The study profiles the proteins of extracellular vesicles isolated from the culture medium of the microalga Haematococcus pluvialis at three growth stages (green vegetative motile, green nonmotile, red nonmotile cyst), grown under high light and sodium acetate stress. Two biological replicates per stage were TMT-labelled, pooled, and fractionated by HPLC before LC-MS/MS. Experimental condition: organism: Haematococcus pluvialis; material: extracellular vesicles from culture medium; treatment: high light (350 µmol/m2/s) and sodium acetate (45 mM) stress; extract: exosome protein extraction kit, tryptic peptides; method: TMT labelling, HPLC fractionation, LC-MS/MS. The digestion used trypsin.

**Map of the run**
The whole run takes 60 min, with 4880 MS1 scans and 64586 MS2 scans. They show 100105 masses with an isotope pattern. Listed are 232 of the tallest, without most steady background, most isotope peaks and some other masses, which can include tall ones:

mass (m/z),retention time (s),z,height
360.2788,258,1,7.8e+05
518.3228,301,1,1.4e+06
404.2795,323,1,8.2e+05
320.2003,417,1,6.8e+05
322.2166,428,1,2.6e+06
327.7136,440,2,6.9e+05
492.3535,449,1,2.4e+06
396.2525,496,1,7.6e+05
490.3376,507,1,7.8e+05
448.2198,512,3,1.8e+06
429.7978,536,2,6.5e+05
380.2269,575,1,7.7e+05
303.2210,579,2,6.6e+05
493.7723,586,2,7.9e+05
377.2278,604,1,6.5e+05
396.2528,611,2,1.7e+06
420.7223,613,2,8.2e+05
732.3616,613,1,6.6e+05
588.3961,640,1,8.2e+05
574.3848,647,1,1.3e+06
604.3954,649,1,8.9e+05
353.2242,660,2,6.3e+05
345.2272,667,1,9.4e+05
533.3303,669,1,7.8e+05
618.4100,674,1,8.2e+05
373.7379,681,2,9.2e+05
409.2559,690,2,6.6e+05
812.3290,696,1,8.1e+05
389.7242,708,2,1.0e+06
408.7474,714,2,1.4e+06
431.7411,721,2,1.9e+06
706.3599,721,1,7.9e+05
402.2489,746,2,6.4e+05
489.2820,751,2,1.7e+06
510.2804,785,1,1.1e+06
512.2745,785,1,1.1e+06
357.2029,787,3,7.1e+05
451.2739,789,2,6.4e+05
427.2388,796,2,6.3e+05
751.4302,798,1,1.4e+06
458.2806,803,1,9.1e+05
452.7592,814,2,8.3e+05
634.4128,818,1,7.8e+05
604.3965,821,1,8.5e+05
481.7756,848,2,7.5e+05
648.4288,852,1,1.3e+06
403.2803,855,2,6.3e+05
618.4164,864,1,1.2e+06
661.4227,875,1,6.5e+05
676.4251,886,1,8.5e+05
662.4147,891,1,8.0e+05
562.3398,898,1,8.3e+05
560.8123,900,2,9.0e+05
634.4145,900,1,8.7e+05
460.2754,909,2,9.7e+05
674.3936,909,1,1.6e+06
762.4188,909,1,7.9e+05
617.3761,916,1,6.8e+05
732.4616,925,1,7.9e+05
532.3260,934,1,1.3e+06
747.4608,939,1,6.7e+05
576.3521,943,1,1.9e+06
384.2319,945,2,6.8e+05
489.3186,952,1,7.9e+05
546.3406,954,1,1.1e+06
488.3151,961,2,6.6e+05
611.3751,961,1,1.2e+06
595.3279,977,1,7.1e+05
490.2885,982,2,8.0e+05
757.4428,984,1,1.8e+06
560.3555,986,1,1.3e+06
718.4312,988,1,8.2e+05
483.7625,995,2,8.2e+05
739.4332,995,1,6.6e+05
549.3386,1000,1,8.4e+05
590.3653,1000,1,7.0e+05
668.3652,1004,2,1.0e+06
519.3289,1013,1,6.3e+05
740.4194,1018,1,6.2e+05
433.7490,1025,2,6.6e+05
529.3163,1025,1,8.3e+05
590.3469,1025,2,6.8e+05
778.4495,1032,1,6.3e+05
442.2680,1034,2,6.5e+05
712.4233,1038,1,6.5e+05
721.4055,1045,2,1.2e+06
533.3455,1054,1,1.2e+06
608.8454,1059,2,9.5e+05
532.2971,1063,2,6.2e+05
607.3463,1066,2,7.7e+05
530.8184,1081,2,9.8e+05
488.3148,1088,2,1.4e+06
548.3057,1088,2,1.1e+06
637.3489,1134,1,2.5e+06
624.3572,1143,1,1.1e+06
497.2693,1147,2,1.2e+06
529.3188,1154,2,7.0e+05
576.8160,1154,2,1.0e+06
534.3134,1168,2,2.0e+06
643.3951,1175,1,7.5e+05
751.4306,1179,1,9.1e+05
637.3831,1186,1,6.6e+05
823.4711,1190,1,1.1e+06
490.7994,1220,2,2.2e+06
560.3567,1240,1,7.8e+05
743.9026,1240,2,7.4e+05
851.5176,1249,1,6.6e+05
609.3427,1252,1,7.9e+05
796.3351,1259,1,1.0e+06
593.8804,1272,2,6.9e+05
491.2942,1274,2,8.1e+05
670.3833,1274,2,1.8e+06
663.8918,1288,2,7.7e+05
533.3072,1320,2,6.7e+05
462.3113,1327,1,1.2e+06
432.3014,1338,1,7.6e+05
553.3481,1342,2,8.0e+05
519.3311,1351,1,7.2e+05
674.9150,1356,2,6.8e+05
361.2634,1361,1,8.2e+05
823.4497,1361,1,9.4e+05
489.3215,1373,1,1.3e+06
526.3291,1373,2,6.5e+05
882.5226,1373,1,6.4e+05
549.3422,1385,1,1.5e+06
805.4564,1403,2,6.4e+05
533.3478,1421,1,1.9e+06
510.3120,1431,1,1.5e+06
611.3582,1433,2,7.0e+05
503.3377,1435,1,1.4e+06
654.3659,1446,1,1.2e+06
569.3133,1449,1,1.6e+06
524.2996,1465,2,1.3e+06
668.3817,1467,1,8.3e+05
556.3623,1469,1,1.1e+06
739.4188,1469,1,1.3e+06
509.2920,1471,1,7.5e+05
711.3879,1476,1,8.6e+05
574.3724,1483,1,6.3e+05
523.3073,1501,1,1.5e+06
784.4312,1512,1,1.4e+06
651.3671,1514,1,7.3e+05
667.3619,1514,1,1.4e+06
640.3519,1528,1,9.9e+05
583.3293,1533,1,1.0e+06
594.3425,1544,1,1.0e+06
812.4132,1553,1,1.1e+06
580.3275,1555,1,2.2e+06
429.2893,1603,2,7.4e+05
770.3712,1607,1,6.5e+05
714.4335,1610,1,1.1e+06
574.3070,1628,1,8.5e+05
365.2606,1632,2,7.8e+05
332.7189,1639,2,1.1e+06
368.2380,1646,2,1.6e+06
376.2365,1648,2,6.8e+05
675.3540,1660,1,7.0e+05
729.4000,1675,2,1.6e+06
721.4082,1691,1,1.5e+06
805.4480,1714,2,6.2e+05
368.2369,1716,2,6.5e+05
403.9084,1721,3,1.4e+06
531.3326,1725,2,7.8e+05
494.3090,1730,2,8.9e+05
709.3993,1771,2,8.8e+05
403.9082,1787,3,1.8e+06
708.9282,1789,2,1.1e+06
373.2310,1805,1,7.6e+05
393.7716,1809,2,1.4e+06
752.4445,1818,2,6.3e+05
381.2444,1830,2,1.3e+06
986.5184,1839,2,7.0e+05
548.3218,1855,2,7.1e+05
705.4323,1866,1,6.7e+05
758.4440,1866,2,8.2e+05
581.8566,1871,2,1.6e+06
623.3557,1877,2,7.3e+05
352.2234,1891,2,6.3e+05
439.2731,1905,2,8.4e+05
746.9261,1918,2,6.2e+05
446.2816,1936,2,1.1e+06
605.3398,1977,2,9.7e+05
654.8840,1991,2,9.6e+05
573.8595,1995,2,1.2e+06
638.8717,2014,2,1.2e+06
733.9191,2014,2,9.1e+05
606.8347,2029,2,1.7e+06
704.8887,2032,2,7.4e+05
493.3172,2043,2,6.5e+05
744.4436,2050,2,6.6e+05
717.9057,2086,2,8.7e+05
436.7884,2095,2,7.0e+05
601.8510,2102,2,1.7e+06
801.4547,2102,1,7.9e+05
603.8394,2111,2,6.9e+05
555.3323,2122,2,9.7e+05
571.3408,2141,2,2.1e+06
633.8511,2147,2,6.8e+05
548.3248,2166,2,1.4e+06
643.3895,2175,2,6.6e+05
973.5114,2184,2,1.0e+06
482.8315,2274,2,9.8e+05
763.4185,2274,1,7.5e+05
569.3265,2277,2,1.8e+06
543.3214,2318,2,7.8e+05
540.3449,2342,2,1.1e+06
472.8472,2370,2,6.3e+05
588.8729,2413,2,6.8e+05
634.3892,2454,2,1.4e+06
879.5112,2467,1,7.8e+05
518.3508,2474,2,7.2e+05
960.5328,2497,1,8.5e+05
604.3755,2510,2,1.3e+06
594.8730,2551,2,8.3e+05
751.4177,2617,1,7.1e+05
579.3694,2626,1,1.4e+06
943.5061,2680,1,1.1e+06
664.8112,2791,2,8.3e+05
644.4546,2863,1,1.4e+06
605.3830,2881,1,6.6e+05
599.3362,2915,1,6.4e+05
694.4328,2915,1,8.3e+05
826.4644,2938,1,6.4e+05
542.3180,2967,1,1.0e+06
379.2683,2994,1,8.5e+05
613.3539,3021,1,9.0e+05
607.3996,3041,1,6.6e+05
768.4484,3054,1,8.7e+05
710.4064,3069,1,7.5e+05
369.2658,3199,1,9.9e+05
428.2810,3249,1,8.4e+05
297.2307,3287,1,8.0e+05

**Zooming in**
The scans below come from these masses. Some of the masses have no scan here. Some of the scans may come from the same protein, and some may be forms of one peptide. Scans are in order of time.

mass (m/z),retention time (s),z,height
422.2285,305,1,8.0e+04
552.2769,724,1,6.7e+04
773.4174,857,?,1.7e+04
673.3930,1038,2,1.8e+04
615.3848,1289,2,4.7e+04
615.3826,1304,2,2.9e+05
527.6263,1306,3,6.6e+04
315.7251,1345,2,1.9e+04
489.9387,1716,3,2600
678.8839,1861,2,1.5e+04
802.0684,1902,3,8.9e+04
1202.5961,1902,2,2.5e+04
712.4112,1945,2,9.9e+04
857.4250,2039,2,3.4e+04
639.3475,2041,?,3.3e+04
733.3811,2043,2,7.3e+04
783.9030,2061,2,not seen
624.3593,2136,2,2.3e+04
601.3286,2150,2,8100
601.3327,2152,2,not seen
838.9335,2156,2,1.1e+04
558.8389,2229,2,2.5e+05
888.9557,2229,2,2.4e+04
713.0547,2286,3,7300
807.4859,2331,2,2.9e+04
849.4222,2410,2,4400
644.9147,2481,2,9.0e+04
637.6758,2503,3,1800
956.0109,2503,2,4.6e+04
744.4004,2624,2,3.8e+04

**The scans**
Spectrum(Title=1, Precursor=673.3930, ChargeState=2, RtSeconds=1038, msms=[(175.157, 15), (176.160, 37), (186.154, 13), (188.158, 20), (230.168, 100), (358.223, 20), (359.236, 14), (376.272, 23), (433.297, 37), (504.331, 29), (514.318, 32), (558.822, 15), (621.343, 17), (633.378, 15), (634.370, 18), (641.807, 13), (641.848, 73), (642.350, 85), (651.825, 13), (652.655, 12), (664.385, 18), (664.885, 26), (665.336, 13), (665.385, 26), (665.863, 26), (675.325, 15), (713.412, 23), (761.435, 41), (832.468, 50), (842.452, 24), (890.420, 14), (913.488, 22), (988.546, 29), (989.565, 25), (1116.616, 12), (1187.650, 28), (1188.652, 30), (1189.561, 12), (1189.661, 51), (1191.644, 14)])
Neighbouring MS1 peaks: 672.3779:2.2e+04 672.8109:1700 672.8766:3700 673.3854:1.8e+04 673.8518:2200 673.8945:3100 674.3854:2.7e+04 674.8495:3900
Candidate sequences: {"[TMT6plex]-QGVAQEAGK[TMT6plex]": "secure"}
Matched peaks: 230.168: intact tag, 832.468: y6, 761.435: y5, 433.297: y2, 514.318: b3, 988.546: y8, 504.331: y3, 665.385: parent-17(2+)+i, 664.885: parent-17(2+), 842.452: b6, 376.272: y1, 713.412: b5, 913.488: b7, 358.223: b1, 664.385: parent-18(2+), 633.378: y4

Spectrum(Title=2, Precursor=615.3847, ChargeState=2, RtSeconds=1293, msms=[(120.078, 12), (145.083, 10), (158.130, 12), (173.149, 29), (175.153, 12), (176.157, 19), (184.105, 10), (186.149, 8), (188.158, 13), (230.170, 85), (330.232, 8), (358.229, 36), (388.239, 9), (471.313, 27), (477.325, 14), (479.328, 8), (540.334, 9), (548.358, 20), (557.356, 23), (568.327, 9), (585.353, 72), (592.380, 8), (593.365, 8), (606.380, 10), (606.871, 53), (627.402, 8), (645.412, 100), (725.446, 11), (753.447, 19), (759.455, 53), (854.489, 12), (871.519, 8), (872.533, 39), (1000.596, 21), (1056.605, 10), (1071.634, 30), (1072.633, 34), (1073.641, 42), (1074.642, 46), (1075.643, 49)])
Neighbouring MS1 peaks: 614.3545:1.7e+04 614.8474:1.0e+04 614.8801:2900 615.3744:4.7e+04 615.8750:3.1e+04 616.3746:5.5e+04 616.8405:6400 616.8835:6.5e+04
Candidate sequences: {"[TMT6plex]-QLNPATK[TMT6plex]": "secure"}
Matched peaks: 645.412: y4, 230.170: intact tag, 585.353: b3, 606.871: parent-17(2+), 759.455: y5, 872.533: y6, 358.229: b1, 471.313: b2, 557.356: a3, 548.358: y3, 753.447: b5, 477.325: y2, 854.489: b6, 725.446: a5, 606.380: parent-18(2+), 568.327: b3-17, 330.232: a1, 627.402: y4-18

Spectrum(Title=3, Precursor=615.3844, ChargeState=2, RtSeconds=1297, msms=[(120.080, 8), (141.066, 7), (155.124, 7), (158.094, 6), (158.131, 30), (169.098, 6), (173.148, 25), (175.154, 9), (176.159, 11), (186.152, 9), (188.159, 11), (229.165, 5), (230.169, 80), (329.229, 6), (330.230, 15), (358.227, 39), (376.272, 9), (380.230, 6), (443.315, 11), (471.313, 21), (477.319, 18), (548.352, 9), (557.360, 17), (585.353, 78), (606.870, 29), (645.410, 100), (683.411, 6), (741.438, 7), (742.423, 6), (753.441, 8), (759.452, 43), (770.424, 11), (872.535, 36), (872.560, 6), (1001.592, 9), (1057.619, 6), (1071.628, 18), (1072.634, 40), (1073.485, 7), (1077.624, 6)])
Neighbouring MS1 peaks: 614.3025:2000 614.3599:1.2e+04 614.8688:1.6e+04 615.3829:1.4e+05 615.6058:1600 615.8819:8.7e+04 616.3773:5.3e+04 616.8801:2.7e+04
The same precursor as scan 2 and at about the same time. Shared peaks include that scan's b2, b3, b5, y2, y3, y4, y5 and y6.
Candidate sequences: {"[TMT6plex]-QLNPATK[TMT6plex]": "secure"}
Matched peaks: 645.410: y4, 230.169: intact tag, 585.353: b3, 759.452: y5, 358.227: b1, 872.535: y6, 606.870: parent-17(2+), 471.313: b2, 477.319: y2, 557.360: a3, 330.230: a1, 443.315: a2, 548.352: y3, 376.272: y1, 753.441: b5, 741.438: y5-18, 380.230: y5(2+), 742.423: y5-17

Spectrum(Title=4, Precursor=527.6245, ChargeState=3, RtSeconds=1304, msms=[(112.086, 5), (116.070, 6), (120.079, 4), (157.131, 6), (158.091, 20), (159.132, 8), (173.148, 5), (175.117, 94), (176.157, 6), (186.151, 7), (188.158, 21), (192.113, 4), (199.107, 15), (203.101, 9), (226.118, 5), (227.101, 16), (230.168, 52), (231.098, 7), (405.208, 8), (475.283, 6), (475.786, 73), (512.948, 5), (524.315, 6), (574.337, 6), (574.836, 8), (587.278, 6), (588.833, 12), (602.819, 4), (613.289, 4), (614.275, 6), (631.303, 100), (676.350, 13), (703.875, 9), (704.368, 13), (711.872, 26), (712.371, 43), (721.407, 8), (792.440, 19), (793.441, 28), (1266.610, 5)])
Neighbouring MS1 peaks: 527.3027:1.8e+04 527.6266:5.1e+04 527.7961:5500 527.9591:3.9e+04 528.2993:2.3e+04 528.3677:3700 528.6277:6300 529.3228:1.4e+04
Candidate sequences: {"[TMT6plex]-FK[TMT6plex]TDPETER": "secure"}
Matched peaks: 631.303: y5, 175.117: y1, 475.786: b4(2+), 230.168: intact tag, 158.091: y1-17, 227.101: PE internal, 199.107: PE-28 internal, 588.833: b6(2+), 203.101: ET-28 internal, 703.875: b8(2+), 405.208: y3, 231.098: ET internal, 574.337: K[TMT6plex]TD internal, 614.275: y5-17, 524.315: b5(2+), 112.086: imm R-17, 120.079: imm F, 613.289: y5-18, 602.819: y8(2+)

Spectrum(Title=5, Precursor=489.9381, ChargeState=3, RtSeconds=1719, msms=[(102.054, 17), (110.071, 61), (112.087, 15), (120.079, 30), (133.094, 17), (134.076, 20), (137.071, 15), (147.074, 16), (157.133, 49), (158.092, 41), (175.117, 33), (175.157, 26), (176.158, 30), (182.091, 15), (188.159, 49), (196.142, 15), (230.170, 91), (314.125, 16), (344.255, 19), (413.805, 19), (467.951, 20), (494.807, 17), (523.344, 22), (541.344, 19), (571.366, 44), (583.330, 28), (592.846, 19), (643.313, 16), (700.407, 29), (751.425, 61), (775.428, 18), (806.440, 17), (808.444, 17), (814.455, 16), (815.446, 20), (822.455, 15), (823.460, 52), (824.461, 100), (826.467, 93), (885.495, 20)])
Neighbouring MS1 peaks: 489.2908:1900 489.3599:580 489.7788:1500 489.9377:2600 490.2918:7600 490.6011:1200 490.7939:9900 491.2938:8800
Candidate sequences: {"[TMT6plex]-LLDENAALHSR": "probable"}
Matched peaks: 230.170: intact tag, 110.071: imm H, 571.366: b3, 158.092: y1-17, 175.117: y1, 700.407: b4, 583.330: y5, 885.495: b6, 102.054: imm E, 814.455: b5, 112.087: imm R-17

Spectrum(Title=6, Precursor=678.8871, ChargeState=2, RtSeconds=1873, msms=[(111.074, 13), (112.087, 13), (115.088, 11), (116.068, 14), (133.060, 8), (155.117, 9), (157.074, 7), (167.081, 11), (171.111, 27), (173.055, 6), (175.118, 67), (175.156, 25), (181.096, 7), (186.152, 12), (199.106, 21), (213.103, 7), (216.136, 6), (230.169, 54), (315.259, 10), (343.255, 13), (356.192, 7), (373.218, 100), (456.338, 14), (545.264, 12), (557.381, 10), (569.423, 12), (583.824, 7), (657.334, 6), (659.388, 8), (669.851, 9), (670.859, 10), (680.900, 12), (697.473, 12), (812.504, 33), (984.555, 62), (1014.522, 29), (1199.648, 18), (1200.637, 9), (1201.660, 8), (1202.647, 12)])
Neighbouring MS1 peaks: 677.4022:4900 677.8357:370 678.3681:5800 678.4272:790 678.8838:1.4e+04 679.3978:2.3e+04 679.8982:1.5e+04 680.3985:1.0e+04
Candidate sequences: {"[TMT6plex]-IIIQDGDPTR": "secure"}
Matched peaks: 373.218: y3, 175.118: y1, 984.555: b7, 230.169: intact tag, 812.504: b5, 1014.522: y9, 171.111: PT-28 internal, 199.106: PT internal, 456.338: b2, 343.255: b1, 112.087: imm R-17, 569.423: b3, 545.264: y5, 697.473: b4, 315.259: a1, 356.192: y3-17, 181.096: PT-18 internal, 173.055: DG internal

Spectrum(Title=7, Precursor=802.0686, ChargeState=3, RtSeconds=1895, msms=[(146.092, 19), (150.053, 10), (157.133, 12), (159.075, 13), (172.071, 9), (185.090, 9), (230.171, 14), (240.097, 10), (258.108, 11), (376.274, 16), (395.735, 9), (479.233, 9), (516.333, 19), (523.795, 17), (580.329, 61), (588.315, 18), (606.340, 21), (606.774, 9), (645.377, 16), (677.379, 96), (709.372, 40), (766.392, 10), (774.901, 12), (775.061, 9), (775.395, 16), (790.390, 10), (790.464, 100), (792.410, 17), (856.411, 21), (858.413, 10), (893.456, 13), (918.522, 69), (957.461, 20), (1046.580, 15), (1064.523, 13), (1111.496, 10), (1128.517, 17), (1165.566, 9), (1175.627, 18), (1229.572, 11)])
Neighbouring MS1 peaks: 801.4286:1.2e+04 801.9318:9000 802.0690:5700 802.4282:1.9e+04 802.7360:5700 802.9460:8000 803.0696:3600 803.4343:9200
Candidate sequences: {"[TMT6plex]-QFTALQQETGNTM[Oxidation]EGM[Oxidation]K[TMT6plex]": "secure"}
Matched peaks: 790.464: b5, 677.379: b4, 918.522: b6, 580.329: y3, 709.372: y4, 856.411: y5, 606.340: b3, 957.461: y6, 516.333: y3-64, 1175.627: b8, 1128.517: y8, 792.410: y5-64, 376.274: y1, 645.377: y4-64, 1046.580: b7, 230.171: intact tag, 1064.523: y8-64, 159.075: TG internal, 893.456: y6-64, 1229.572: y9, 258.108: QE internal, 1111.496: y8-17, 240.097: QE-18 internal, 606.774: y9-17(2+), 172.071: GN internal, 1165.566: y9-64, 479.233: y6(2+)

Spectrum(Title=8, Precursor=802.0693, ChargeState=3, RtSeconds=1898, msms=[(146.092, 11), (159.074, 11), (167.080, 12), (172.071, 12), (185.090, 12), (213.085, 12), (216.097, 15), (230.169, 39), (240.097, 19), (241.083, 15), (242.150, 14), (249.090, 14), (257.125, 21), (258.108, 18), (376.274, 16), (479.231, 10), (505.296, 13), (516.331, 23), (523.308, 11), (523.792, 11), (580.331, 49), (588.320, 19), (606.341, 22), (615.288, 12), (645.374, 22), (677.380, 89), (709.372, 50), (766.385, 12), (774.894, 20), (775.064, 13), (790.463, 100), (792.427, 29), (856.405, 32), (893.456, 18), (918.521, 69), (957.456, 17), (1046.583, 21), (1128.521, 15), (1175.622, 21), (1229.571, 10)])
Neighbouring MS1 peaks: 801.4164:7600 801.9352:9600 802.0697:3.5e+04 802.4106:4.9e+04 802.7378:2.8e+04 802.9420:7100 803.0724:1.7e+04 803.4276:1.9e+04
The same precursor as scan 7 and at about the same time. Recurring here: that scan's y1, y3, y4, y5, y6, y6(2+), y8 and y9.
Candidate sequences: {"[TMT6plex]-QFTALQQETGNTM[Oxidation]EGM[Oxidation]K[TMT6plex]": "secure"}
Matched peaks: 790.463: b5, 677.380: b4, 918.521: b6, 709.372: y4, 580.331: y3, 230.169: intact tag, 856.405: y5, 516.331: y3-64, 606.341: b3, 645.374: y4-64, 1175.622: b8, 257.125: QQ internal, 1046.583: b7, 240.097: QE-18 internal, 893.456: y6-64, 258.108: QE internal, 957.456: y6, 376.274: y1, 1128.521: y8, 216.097: NT internal, 242.150: LQ internal, 249.090: TM[Oxidation] internal, 505.296: b2, 615.288: y9(2+), 172.071: GN internal, 523.308: y2, 159.074: TG internal, 1229.571: y9, 479.231: y6(2+)

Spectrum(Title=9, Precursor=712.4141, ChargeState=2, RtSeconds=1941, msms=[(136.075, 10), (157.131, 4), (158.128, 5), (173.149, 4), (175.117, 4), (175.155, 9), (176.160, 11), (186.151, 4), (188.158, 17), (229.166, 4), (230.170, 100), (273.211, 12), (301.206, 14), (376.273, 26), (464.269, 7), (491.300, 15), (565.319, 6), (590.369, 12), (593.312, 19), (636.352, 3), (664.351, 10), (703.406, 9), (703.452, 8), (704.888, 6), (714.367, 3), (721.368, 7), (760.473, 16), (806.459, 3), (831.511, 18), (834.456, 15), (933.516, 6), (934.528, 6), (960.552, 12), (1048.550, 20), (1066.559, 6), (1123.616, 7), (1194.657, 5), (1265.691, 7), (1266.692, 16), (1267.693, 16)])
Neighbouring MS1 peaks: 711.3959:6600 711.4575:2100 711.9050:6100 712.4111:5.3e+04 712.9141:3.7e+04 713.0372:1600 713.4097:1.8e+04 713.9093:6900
Candidate sequences: {"[TMT6plex]-AYEAGLVDK[TMT6plex]": "secure"}
Matched peaks: 230.170: intact tag, 376.273: y1, 1048.550: b8, 593.312: b3, 831.511: y6, 760.473: y5, 834.456: b6, 491.300: y2, 301.206: b1, 960.552: y7, 590.369: y3, 273.211: a1, 136.075: imm Y, 664.351: b4, 703.406: parent-18(2+), 703.452: y4, 721.368: b5, 1123.616: y8, 464.269: b2, 565.319: a3, 934.528: b7+i, 933.516: b7, 806.459: a6, 636.352: a4

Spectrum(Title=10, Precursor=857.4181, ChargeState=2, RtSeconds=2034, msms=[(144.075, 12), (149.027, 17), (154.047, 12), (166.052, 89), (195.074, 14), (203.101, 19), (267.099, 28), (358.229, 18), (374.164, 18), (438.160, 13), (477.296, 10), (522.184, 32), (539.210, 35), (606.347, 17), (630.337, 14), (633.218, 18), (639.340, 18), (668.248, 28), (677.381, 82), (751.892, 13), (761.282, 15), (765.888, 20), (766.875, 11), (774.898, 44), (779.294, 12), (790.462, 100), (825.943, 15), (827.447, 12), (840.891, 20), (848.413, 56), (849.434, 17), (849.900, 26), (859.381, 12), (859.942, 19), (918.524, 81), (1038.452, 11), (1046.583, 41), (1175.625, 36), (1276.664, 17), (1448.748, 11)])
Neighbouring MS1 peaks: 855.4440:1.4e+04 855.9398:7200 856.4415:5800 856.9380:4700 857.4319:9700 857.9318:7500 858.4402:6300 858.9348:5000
Compared with scan 7, the neutral mass is about 690.36 Da lighter. Shared peaks include scan 7's b3, b4, b5, b6, b7 and b8. Moved by the same mass: that scan's y5 to 166.052 (y1 here), y6 to 267.099 (y2 here), y8 to 438.160 (y4 here), y9 to 539.210 (y5 here).
Candidate sequences: {"[TMT6plex]-QFTALQQETGNTM[Oxidation]": "secure"}
Matched peaks: 790.462: b5, 166.052: y1, 677.381: b4, 918.524: b6, 848.413: parent-18(2+), 1046.583: b7, 1175.625: b8, 539.210: y5, 522.184: y5-17, 267.099: y2, 668.248: y6, 203.101: y2-64, 358.229: b1, 374.164: y4-64, 606.347: b3, 1276.664: b9, 438.160: y4, 779.294: y7-17, 477.296: a2

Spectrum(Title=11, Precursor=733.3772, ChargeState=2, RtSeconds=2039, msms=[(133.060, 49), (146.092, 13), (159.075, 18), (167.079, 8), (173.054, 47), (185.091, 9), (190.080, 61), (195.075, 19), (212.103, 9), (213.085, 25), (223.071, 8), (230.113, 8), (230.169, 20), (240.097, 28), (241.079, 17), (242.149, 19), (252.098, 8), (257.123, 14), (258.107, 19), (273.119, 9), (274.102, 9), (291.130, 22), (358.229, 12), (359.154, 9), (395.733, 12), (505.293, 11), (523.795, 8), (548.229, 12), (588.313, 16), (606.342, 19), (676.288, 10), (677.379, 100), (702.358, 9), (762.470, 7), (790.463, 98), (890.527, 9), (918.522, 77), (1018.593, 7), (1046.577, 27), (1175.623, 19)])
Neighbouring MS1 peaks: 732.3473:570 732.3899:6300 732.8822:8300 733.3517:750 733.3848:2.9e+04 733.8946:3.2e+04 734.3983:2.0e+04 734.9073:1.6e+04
Against scan 10, this peptide measures about 248.08 Da lighter. Recurring here: scan 10's b1, b3, b4, b5, b6, b7 and b8. Shifted by that mass: that scan's y4 to 190.080 (y2 here), y5 to 291.130 (y3 here).
Candidate sequences: {"[TMT6plex]-QFTALQQETGN": "secure"}
Matched peaks: 677.379: b4, 790.463: b5, 918.522: b6, 190.080: y2, 133.060: y1, 173.054: y2-17, 240.097: QE-18 internal, 1046.577: b7, 291.130: y3, 230.169: intact tag, 606.342: b3, 258.107: QE internal, 1175.623: b8, 242.149: LQ internal, 159.075: TG internal, 257.123: QQ internal, 358.229: b1, 548.229: y5, 505.293: b2, 676.288: y6, 274.102: y3-17, 273.119: y3-18, 890.527: a6, 359.154: QET internal, 230.113: QE-28 internal, 762.470: a5

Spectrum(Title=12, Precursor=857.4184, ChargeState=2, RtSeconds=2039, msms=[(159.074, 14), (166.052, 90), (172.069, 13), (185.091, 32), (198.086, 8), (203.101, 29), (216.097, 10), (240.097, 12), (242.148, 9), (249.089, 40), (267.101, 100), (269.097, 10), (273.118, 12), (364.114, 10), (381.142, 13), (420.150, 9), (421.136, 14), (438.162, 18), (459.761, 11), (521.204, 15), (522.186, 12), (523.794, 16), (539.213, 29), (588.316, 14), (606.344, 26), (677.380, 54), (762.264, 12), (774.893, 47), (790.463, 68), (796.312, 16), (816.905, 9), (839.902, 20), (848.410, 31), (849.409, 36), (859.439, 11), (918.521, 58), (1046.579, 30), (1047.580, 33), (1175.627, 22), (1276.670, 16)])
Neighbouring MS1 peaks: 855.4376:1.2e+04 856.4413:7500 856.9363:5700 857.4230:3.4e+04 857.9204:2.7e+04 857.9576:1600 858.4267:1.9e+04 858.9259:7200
Same precursor as scan 10 and at about the same time. Shared peaks include that scan's b6, b7, b8, b9, y1, y2, y4 and y5.
Candidate sequences: {"[TMT6plex]-QFTALQQETGNTM[Oxidation]": "secure"}
Matched peaks: 267.101: y2, 166.052: y1, 790.463: b5, 918.521: b6, 677.380: b4, 249.089: y2-18, 1047.580: b7+i, 848.410: parent-18(2+), 1046.579: b7, 203.101: y2-64, 539.213: y5, 606.344: b3, 1175.627: b8, 438.162: y4, 796.312: y7, 1276.670: b9, 521.204: y5-18, 421.136: y4-17, 159.074: TG internal, 172.069: GN internal, 381.142: y3, 522.186: y5-17, 273.118: TGN internal, 216.097: NT internal, 364.114: y3-17, 420.150: y4-18, 242.148: LQ internal, 198.086: NT-18 internal

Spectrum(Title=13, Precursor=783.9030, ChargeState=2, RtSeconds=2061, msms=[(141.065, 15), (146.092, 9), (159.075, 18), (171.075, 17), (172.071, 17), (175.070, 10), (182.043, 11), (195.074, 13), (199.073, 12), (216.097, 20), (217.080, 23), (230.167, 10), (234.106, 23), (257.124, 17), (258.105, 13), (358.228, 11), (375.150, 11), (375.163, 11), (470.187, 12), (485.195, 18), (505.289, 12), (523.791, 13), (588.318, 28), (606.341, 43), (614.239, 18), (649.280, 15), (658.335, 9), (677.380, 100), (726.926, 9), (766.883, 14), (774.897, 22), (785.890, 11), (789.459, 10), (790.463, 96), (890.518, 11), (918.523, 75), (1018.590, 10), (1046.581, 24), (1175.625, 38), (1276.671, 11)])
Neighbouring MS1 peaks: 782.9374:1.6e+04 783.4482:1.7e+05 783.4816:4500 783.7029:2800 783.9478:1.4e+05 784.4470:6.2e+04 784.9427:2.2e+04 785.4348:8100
Relative to scan 11, the neutral mass is about 101.05 Da heavier. The peaks in common include scan 11's b1, b3, b4, b5, b6, b7 and b8. Moved by the same mass: scan 11's y1 to 234.106 (y2 here), y5 to 649.280 (y6 here).
Candidate sequences: {"[TMT6plex]-QFTALQQETGNT": "secure"}
Matched peaks: 677.380: b4, 790.463: b5, 918.523: b6, 606.341: b3, 1175.625: b8, 1046.581: b7, 217.080: y2-17, 234.106: y2, 774.897: parent-18(2+), 216.097: y2-18, 159.075: TG internal, 257.124: QQ internal, 172.071: GN internal, 141.065: TG-18 internal, 649.280: y6, 358.228: b1, 1276.671: b9, 375.150: y4-17, 1018.590: a7

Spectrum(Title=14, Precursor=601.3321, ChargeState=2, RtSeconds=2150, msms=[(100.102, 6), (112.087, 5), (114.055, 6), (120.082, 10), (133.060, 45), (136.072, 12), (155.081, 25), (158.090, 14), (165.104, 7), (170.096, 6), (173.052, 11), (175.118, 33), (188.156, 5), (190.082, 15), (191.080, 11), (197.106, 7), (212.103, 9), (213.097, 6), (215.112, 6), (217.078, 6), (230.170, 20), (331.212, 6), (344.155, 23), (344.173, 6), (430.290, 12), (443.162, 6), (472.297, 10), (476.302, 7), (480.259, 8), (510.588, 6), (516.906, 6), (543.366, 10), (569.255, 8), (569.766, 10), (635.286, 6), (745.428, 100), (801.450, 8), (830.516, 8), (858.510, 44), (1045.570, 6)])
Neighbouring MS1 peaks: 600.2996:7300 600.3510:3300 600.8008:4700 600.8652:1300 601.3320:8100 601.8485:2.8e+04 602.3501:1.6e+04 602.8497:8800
Candidate sequences: {"[TMT6plex]-TVISDIPGGN": "secure"}
Matched peaks: 745.428: b5, 133.060: y1, 858.510: b6, 155.081: PG internal, 344.155: y4, 230.170: intact tag, 190.082: y2, 430.290: b2, 173.052: y2-17, 543.366: b3, 212.103: PGG internal, 830.516: a6, 331.212: b1

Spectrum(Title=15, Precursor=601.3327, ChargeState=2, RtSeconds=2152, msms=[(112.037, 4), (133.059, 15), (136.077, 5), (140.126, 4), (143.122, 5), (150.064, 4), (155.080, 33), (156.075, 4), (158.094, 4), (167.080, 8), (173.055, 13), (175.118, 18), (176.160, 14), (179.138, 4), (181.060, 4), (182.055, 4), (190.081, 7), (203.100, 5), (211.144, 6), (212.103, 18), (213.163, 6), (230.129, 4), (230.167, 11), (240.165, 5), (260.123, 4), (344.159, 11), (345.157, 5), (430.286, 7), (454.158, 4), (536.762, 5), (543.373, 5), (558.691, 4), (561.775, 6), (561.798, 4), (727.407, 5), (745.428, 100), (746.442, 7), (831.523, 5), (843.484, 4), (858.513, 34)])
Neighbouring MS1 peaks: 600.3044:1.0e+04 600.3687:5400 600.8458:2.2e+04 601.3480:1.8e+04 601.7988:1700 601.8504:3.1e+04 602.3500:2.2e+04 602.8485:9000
The same precursor as scan 14 and at about the same time. Shared peaks include scan 14's b2, b3, b5, b6, y1, y2 and y4.
Candidate sequences: {"[TMT6plex]-TVISDIPGGN": "secure"}
Matched peaks: 745.428: b5, 858.513: b6, 155.080: PG internal, 212.103: PGG internal, 133.059: y1, 173.055: y2-17, 344.159: y4, 430.286: b2, 190.081: y2, 211.144: IP internal, 727.407: b5-18, 543.373: b3

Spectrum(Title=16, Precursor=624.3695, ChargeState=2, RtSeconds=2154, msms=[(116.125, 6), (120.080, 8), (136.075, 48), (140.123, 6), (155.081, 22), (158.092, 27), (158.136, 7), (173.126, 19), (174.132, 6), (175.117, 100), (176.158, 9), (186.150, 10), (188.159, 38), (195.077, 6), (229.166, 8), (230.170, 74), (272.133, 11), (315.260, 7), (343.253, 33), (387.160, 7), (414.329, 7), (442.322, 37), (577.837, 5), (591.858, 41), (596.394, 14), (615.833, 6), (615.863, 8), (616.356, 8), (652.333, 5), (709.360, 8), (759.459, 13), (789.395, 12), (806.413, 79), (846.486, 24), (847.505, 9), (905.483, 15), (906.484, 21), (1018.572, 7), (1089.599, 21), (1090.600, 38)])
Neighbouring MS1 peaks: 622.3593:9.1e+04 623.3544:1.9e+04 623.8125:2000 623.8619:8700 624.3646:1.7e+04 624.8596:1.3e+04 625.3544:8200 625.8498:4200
Candidate sequences: {"[TMT6plex]-LVPGYSLNR": "secure"}
Matched peaks: 175.117: y1, 806.413: y7, 230.170: intact tag, 136.075: imm Y, 442.322: b2, 343.253: b1, 158.092: y1-17, 846.486: b6, 155.081: PG internal, 905.483: y8, 596.394: b4, 759.459: b5, 789.395: y7-17, 272.133: y2-17, 709.360: y6, 615.863: parent-17(2+), 414.329: a2, 315.260: a1, 652.333: y5

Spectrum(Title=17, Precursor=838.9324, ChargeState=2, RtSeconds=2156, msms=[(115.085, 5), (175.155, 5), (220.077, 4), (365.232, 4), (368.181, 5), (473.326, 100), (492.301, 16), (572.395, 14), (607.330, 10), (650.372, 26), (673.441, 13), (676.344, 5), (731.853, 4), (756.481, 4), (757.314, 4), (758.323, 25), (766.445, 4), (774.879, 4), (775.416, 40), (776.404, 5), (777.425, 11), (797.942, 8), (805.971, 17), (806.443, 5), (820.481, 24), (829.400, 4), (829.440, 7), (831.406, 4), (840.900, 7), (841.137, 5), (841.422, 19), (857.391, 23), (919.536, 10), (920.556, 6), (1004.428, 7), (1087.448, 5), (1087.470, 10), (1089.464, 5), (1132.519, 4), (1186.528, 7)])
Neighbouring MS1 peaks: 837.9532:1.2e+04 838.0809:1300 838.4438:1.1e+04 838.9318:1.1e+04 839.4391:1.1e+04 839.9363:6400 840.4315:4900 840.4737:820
Candidate sequences: {"[TMT6plex]-YVDC[Trioxidation]VM[Oxidation]TVPK[TMT6plex]": "probable"}
Matched peaks: 473.326: y2, 758.323: b4, 820.481: y5, 857.391: b5, 492.301: b2, 572.395: y3, 673.441: y4, 919.536: y6, 1087.470: b7-18, 607.330: b3, 1004.428: b6, 1186.528: b8-18, 365.232: a1, 829.400: a5, 756.481: y5-64

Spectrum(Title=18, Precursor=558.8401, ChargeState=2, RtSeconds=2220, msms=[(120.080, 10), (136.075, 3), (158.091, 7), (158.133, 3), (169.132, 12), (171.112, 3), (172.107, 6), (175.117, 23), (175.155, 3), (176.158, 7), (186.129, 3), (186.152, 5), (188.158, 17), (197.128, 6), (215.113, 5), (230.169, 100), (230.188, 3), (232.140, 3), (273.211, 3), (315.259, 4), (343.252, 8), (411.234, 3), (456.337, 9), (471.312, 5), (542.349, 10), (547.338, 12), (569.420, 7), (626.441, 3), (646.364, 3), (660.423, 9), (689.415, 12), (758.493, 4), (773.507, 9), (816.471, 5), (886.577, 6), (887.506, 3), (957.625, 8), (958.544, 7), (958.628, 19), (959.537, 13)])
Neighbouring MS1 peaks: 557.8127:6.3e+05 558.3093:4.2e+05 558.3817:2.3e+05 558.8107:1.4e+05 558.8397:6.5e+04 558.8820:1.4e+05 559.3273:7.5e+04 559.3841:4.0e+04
Candidate sequences: {"[TMT6plex]-AGLAFPVGR": "secure"}
Matched peaks: 230.169: intact tag, 175.117: y1, 689.415: b5, 120.080: imm F, 542.349: b4, 158.091: y1-17, 816.471: y8, 215.113: y2-17, 471.312: b3, 232.140: y2, 273.211: a1, 411.234: y4-17, 646.364: y6

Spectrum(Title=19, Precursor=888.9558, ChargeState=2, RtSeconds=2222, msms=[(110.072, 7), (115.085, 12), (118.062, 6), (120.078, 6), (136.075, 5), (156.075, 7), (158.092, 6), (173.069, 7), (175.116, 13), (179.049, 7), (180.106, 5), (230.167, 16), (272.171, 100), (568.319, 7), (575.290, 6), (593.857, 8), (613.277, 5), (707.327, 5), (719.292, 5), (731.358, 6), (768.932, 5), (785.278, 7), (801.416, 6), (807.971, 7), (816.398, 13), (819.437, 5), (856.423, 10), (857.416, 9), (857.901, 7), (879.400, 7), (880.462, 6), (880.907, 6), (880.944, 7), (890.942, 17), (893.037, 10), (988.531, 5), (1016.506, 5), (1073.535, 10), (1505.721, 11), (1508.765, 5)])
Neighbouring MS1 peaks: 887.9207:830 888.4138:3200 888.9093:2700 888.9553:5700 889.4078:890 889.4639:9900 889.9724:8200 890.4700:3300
Candidate sequences: {"[TMT6plex]-SNEQQSLGFLGDPR": "probable"}
Matched peaks: 272.171: y2, 230.167: intact tag, 175.116: y1, 816.398: b5, 1505.721: b12, 1073.535: b8, 158.092: y1-17, 120.078: imm F, 1016.506: b7

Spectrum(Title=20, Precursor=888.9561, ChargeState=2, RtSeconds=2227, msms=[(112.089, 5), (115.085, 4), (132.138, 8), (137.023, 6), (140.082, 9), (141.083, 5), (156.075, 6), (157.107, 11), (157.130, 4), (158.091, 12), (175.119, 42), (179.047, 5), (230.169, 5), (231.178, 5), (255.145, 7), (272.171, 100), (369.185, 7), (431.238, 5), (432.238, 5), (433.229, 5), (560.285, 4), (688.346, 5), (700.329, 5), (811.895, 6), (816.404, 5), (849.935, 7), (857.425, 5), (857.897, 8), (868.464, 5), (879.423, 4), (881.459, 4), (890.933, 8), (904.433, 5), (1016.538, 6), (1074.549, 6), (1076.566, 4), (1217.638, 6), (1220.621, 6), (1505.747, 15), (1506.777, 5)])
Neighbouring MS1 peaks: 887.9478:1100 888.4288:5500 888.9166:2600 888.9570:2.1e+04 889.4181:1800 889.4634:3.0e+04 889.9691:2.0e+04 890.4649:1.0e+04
The same precursor as scan 19 and at about the same time. Recurring here: that scan's b5, b12, y1 and y2.
Candidate sequences: {"[TMT6plex]-SNEQQSLGFLGDPR": "secure"}
Matched peaks: 272.171: y2, 175.119: y1, 1505.747: b12, 158.091: y1-17, 157.107: y1-18, 255.145: y2-17, 369.185: y3-18, 1217.638: y11, 1016.538: b7, 1220.621: b9, 688.346: b4, 816.404: b5, 230.169: intact tag, 431.238: b2, 560.285: b3

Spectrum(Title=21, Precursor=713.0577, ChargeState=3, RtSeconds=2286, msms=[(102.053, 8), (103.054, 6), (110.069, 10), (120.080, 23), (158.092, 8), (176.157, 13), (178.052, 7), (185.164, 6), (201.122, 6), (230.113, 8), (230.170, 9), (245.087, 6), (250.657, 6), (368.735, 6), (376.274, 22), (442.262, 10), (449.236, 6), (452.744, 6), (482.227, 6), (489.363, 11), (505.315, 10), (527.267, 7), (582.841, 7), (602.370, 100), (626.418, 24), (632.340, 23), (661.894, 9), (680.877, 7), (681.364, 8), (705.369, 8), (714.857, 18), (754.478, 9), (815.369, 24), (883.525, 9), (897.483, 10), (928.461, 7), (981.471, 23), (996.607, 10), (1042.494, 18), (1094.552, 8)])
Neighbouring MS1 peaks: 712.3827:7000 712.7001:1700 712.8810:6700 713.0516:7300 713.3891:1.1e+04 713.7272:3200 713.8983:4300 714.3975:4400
Candidate sequences: {"[TMT6plex]-NPSGDDINVLEQHIK[TMT6plex]": "secure"}
Matched peaks: 626.418: y3, 815.369: b6, 376.274: y1, 1042.494: b8, 489.363: y2, 996.607: y6, 110.069: imm H, 897.483: y14(2+), 442.262: y5(2+), 754.478: y4, 883.525: y5, 230.170: intact tag, 661.894: y9(2+), 928.461: b7

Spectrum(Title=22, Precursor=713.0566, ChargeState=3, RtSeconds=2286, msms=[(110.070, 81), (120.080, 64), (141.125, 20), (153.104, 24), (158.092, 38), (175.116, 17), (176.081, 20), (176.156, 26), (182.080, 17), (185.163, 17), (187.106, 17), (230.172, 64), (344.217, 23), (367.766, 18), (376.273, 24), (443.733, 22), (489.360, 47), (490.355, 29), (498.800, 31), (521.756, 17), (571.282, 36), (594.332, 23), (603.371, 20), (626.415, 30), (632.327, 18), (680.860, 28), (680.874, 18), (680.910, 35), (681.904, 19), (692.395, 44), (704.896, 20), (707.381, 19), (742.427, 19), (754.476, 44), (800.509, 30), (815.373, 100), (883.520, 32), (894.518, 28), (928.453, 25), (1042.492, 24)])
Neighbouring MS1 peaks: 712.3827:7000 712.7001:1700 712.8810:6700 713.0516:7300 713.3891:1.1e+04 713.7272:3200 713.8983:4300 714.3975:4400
The same precursor as scan 21 and at about the same time. The peaks in common include scan 21's b6, b7, b8, y1, y2, y3, y4 and y5.
Candidate sequences: {"[TMT6plex]-NPSGDDINVLEQHIK[TMT6plex]": "secure"}
Matched peaks: 815.373: b6, 110.070: imm H, 489.360: y2, 754.476: y4, 883.520: y5, 498.800: y6(2+), 626.415: y3, 928.453: b7, 1042.492: b8, 376.273: y1, 344.217: b1, 707.381: parent-17(3+)

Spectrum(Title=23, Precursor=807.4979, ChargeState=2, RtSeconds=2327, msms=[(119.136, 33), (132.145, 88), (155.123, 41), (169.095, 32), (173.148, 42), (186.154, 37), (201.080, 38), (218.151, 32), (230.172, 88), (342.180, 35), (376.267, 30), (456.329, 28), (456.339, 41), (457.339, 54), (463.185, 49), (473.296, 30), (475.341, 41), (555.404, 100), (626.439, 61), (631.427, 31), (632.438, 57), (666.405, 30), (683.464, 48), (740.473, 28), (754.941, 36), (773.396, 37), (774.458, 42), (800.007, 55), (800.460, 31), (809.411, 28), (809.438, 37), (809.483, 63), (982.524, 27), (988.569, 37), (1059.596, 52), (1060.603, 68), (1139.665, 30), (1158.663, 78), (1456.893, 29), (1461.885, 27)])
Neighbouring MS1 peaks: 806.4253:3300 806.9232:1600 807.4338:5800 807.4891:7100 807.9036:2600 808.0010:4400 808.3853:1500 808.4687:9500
Candidate sequences: {"[TMT6plex]-LLVAGGQDGVVK[TMT6plex]": "secure"}
Matched peaks: 555.404: b3, 1158.663: y10, 1060.603: y9+i, 626.439: b4, 1059.596: y9, 683.464: b5, 456.339: b2, 475.341: y2, 988.569: y8, 631.427: y4, 1139.665: b10, 740.473: b6

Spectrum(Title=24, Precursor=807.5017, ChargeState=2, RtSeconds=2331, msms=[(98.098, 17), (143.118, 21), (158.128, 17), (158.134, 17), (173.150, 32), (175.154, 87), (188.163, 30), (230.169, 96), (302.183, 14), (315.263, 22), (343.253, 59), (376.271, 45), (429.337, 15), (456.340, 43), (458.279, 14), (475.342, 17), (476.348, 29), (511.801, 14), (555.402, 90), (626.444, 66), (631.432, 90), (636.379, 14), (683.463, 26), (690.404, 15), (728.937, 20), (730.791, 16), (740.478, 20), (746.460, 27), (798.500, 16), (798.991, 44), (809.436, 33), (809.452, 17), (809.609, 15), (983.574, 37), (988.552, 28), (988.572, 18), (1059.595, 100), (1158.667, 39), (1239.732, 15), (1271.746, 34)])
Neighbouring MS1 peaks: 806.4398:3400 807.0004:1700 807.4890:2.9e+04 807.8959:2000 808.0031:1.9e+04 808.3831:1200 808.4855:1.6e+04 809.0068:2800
The same precursor as scan 23 and at about the same time. Recurring here: scan 23's b4, b5, b6, y2, y4, y8, y9 and y10.
Candidate sequences: {"[TMT6plex]-LLVAGGQDGVVK[TMT6plex]": "secure"}
Matched peaks: 1059.595: y9, 230.169: intact tag, 631.432: y4, 555.402: b3, 626.444: b4, 343.253: b1, 376.271: y1, 798.991: parent-17(2+), 456.340: b2, 1158.667: y10, 983.574: b8, 1271.746: y11, 746.460: y5, 683.463: b5, 315.263: a1, 740.478: b6, 988.572: y8, 475.342: y2, 798.500: parent-18(2+), 636.379: y11(2+)

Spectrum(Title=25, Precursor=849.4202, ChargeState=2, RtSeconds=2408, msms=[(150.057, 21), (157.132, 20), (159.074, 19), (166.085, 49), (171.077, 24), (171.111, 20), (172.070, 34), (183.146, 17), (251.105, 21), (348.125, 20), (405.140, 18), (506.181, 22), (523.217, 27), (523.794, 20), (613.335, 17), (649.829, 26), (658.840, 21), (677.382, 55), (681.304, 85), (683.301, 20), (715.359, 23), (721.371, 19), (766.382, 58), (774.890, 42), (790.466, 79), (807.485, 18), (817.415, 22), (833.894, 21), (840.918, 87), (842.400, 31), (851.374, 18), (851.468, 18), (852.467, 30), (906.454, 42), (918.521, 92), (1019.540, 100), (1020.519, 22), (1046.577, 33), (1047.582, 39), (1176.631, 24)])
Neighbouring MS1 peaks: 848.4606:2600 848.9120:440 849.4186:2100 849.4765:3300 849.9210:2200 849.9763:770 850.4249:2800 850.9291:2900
Against scan 10, this peptide measures about 16.00 Da lighter. The peaks in common include scan 10's b4, b5, b6 and b7. Moved by the same mass: scan 10's y1 to 150.057, y2 to 251.105, y5 to 523.217.
Candidate sequences: {"[TMT6plex]-QFTALQQETGNTM": "secure"}
Matched peaks: 918.521: b6, 840.918: parent-17(2+), 790.466: b5, 677.382: b4, 1047.582: b7+i, 1046.577: b7, 523.217: y5, 251.105: y2, 150.057: y1, 348.125: y3-17, 405.140: y4-17

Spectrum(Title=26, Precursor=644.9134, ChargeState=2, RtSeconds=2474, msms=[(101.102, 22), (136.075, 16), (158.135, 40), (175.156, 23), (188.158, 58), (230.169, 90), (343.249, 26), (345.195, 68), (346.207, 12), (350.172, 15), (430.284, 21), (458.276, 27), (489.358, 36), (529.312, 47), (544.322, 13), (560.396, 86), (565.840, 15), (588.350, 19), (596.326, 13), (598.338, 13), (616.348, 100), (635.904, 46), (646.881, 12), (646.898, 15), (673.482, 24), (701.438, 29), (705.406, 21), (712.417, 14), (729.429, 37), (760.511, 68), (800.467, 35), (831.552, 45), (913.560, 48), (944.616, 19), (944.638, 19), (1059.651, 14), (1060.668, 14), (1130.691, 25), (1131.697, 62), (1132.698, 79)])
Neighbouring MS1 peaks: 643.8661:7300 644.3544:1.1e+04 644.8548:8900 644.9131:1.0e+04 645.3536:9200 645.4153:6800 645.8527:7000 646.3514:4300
Candidate sequences: {"[TMT6plex]-DIASIALK[TMT6plex]": "secure"}
Matched peaks: 616.348: b4, 230.169: intact tag, 560.396: y3, 760.511: y5, 345.195: b1, 913.560: b7, 529.312: b3, 635.904: parent-18(2+), 831.552: y6, 729.429: b5, 489.358: y2, 800.467: b6, 701.438: a5, 458.276: b2, 673.482: y4, 430.284: a2, 944.638: y7, 588.350: a4, 598.338: b4-18

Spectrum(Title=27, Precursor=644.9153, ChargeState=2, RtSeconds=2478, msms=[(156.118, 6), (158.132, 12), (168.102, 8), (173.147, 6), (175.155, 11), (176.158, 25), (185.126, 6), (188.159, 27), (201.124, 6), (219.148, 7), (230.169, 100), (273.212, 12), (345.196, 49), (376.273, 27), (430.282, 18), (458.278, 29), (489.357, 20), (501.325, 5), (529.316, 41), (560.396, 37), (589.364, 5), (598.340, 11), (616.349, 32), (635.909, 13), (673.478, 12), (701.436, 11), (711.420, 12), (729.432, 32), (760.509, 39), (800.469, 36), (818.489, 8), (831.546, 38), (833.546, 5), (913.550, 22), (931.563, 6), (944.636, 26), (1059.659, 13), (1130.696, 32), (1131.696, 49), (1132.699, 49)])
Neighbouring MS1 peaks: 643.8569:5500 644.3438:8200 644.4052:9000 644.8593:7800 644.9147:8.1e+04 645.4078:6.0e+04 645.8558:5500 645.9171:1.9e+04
The same precursor as scan 26 and at about the same time. Recurring here: that scan's b6, b7, y2, y3, y4, y5, y6 and y7.
Candidate sequences: {"[TMT6plex]-DIASIALK[TMT6plex]": "secure"}
Matched peaks: 230.169: intact tag, 345.196: b1, 529.316: b3, 760.509: y5, 831.546: y6, 560.396: y3, 800.469: b6, 729.432: b5, 616.349: b4, 458.278: b2, 376.273: y1, 944.636: y7, 913.550: b7, 489.357: y2, 430.282: a2, 635.909: parent-18(2+), 673.478: y4, 711.420: b5-18, 598.340: b4-18, 701.436: a5, 185.126: IA internal, 201.124: SI internal, 501.325: a3

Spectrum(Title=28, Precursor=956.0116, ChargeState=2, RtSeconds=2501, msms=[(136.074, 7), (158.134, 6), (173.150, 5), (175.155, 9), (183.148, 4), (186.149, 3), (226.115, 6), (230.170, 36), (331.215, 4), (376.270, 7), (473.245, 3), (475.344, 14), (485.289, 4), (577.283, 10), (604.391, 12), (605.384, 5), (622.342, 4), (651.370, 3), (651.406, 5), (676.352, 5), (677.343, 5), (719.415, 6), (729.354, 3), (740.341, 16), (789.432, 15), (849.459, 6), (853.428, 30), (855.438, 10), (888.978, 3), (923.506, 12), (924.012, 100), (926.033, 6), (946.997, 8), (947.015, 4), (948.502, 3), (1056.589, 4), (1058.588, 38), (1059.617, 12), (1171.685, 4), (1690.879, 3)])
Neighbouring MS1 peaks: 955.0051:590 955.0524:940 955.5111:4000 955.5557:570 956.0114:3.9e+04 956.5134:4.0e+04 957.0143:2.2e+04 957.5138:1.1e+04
Candidate sequences: {"[TMT6plex]-EM[Oxidation]AYIPLEDEVK[TMT6plex]": "secure"}
Matched peaks: 924.012: parent-64(2+), 1058.588: y7, 230.170: intact tag, 853.428: b5, 740.341: b4, 789.432: b5-64, 475.344: y2, 604.391: y3, 577.283: b3, 136.074: imm Y, 376.270: y1, 719.415: y4, 676.352: b4-64, 331.215: a1, 1171.685: y8, 947.015: parent-18(2+)

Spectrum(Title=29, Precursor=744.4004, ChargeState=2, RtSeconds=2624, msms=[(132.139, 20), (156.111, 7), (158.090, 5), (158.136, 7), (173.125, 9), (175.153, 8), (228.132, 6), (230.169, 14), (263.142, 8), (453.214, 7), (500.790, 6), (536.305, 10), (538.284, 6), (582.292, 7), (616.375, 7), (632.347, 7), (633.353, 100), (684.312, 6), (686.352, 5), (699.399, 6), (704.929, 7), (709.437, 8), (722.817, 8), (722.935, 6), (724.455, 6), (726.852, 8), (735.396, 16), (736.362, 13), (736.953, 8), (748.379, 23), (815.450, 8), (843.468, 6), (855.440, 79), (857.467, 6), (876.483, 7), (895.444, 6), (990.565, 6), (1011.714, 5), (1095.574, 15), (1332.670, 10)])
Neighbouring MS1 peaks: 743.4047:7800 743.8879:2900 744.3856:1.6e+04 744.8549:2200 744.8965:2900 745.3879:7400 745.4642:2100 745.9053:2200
Candidate sequences: {"[TMT6plex]-YSLFDPC[Carbamidomethyl]K[TMT6plex]": "secure"}
Matched peaks: 633.353: y3, 855.440: b5, 748.379: y4, 735.396: parent-18(2+), 1095.574: y7, 230.169: intact tag, 536.305: y2, 895.444: y5

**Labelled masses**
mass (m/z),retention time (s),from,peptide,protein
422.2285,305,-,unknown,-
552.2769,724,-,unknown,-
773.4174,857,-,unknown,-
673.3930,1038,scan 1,[TMT6plex]-QGVAQEAGK[TMT6plex],Uncharacterized protein (A0A699Z1T1)
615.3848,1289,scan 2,[TMT6plex]-QLNPATK[TMT6plex],UDP-arabinopyranose mutase (A0A699YEK7)
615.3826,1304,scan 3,[TMT6plex]-QLNPATK[TMT6plex],UDP-arabinopyranose mutase (A0A699YEK7)
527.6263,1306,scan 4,[TMT6plex]-FK[TMT6plex]TDPETER,TIP120 domain-containing protein (A0A699YIQ0)
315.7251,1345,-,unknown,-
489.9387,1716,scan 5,[TMT6plex]-LLDENAALHSR,Uncharacterized protein (A0A699Z1T1)
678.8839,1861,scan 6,[TMT6plex]-IIIQDGDPTR,UDP-arabinopyranose mutase (A0A699YEK7)
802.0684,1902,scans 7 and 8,[TMT6plex]-QFTALQQETGNTM[Oxidation]EGM[Oxidation]K[TMT6plex],"ADP,ATP carrier protein (A0A699ZQ05)"
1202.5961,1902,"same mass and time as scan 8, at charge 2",[TMT6plex]-QFTALQQETGNTM[Oxidation]EGM[Oxidation]K[TMT6plex],"ADP,ATP carrier protein (A0A699ZQ05)"
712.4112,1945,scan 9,[TMT6plex]-AYEAGLVDK[TMT6plex],ATP-dependent Clp protease proteolytic subunit (A0A699YYB0)
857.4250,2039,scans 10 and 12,[TMT6plex]-QFTALQQETGNTM[Oxidation],"ADP,ATP carrier protein (A0A699ZQ05)"
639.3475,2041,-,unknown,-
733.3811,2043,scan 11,[TMT6plex]-QFTALQQETGN,"ADP,ATP carrier protein (A0A699ZQ05)"
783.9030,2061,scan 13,[TMT6plex]-QFTALQQETGNT,"ADP,ATP carrier protein (A0A699ZQ05)"
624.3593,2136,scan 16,[TMT6plex]-LVPGYSLNR,ATP-dependent Clp protease proteolytic subunit (A0A699YYB0)
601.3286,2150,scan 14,[TMT6plex]-TVISDIPGGN,TIP120 domain-containing protein (A0A699YIQ0)
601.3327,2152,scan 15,[TMT6plex]-TVISDIPGGN,TIP120 domain-containing protein (A0A699YIQ0)
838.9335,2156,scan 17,[TMT6plex]-YVDC[Trioxidation]VM[Oxidation]TVPK[TMT6plex],UDP-arabinopyranose mutase (A0A699YEK7)
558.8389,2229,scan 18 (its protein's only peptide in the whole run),[TMT6plex]-AGLAFPVGR,Histone H2A (A0A699Z423) (rests on one peptide)
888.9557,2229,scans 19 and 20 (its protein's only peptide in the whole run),[TMT6plex]-SNEQQSLGFLGDPR,DNA2/NAM7 helicase-like C-terminal domain-containing protein (A0A699YNL5) (rests on one peptide)
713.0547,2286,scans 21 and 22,[TMT6plex]-NPSGDDINVLEQHIK[TMT6plex],UDP-arabinopyranose mutase (A0A699YEK7)
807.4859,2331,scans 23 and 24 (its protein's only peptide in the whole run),[TMT6plex]-LLVAGGQDGVVK[TMT6plex],WD_REPEATS_REGION domain-containing protein (A0A699ZMK4) (rests on one peptide)
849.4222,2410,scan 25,[TMT6plex]-QFTALQQETGNTM,"ADP,ATP carrier protein (A0A699ZQ05)"
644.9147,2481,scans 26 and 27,[TMT6plex]-DIASIALK[TMT6plex],TIP120 domain-containing protein (A0A699YIQ0)
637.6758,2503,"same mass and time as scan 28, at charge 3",[TMT6plex]-EM[Oxidation]AYIPLEDEVK[TMT6plex],"ADP,ATP carrier protein (A0A699ZQ05)"
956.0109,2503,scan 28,[TMT6plex]-EM[Oxidation]AYIPLEDEVK[TMT6plex],"ADP,ATP carrier protein (A0A699ZQ05)"
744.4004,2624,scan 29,[TMT6plex]-YSLFDPC[Carbamidomethyl]K[TMT6plex],"ADP,ATP carrier protein (A0A699ZQ05)"

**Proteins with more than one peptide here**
- Scans 1 and 5: 2 peptides of Uncharacterized protein (HaLaN_08759, A0A699Z1T1, Haematococcus lacustris). These scans cover residues 72-82 and 192-200 of its 263 residues.
- Scans 2, 3, 6, 17, 21 and 22: 4 peptides of UDP-arabinopyranose mutase (HaLaN_00872, A0A699YEK7, Haematococcus lacustris). These scans cover residues 36-45, 106-120, 187-196 and 338-344 of its 345 residues.
- Scans 4, 14, 15, 26 and 27: 3 peptides of TIP120 domain-containing protein (HaLaN_01427, A0A699YIQ0, Haematococcus lacustris). These scans cover residues 36-44 and 104-121 of its 358 residues.
- Scans 7, 8, 10, 11, 12, 13, 25, 28 and 29: 6 peptides of ADP,ATP carrier protein (HaLaN_20826, A0A699ZQ05, Haematococcus lacustris). These scans cover residues 43-62 and 123-139 of its 140 residues.
- Scans 9 and 16: 2 peptides of ATP-dependent Clp protease proteolytic subunit (HaLaN_07088, A0A699YYB0, Haematococcus lacustris). These scans cover residues 17-34 of its 68 residues.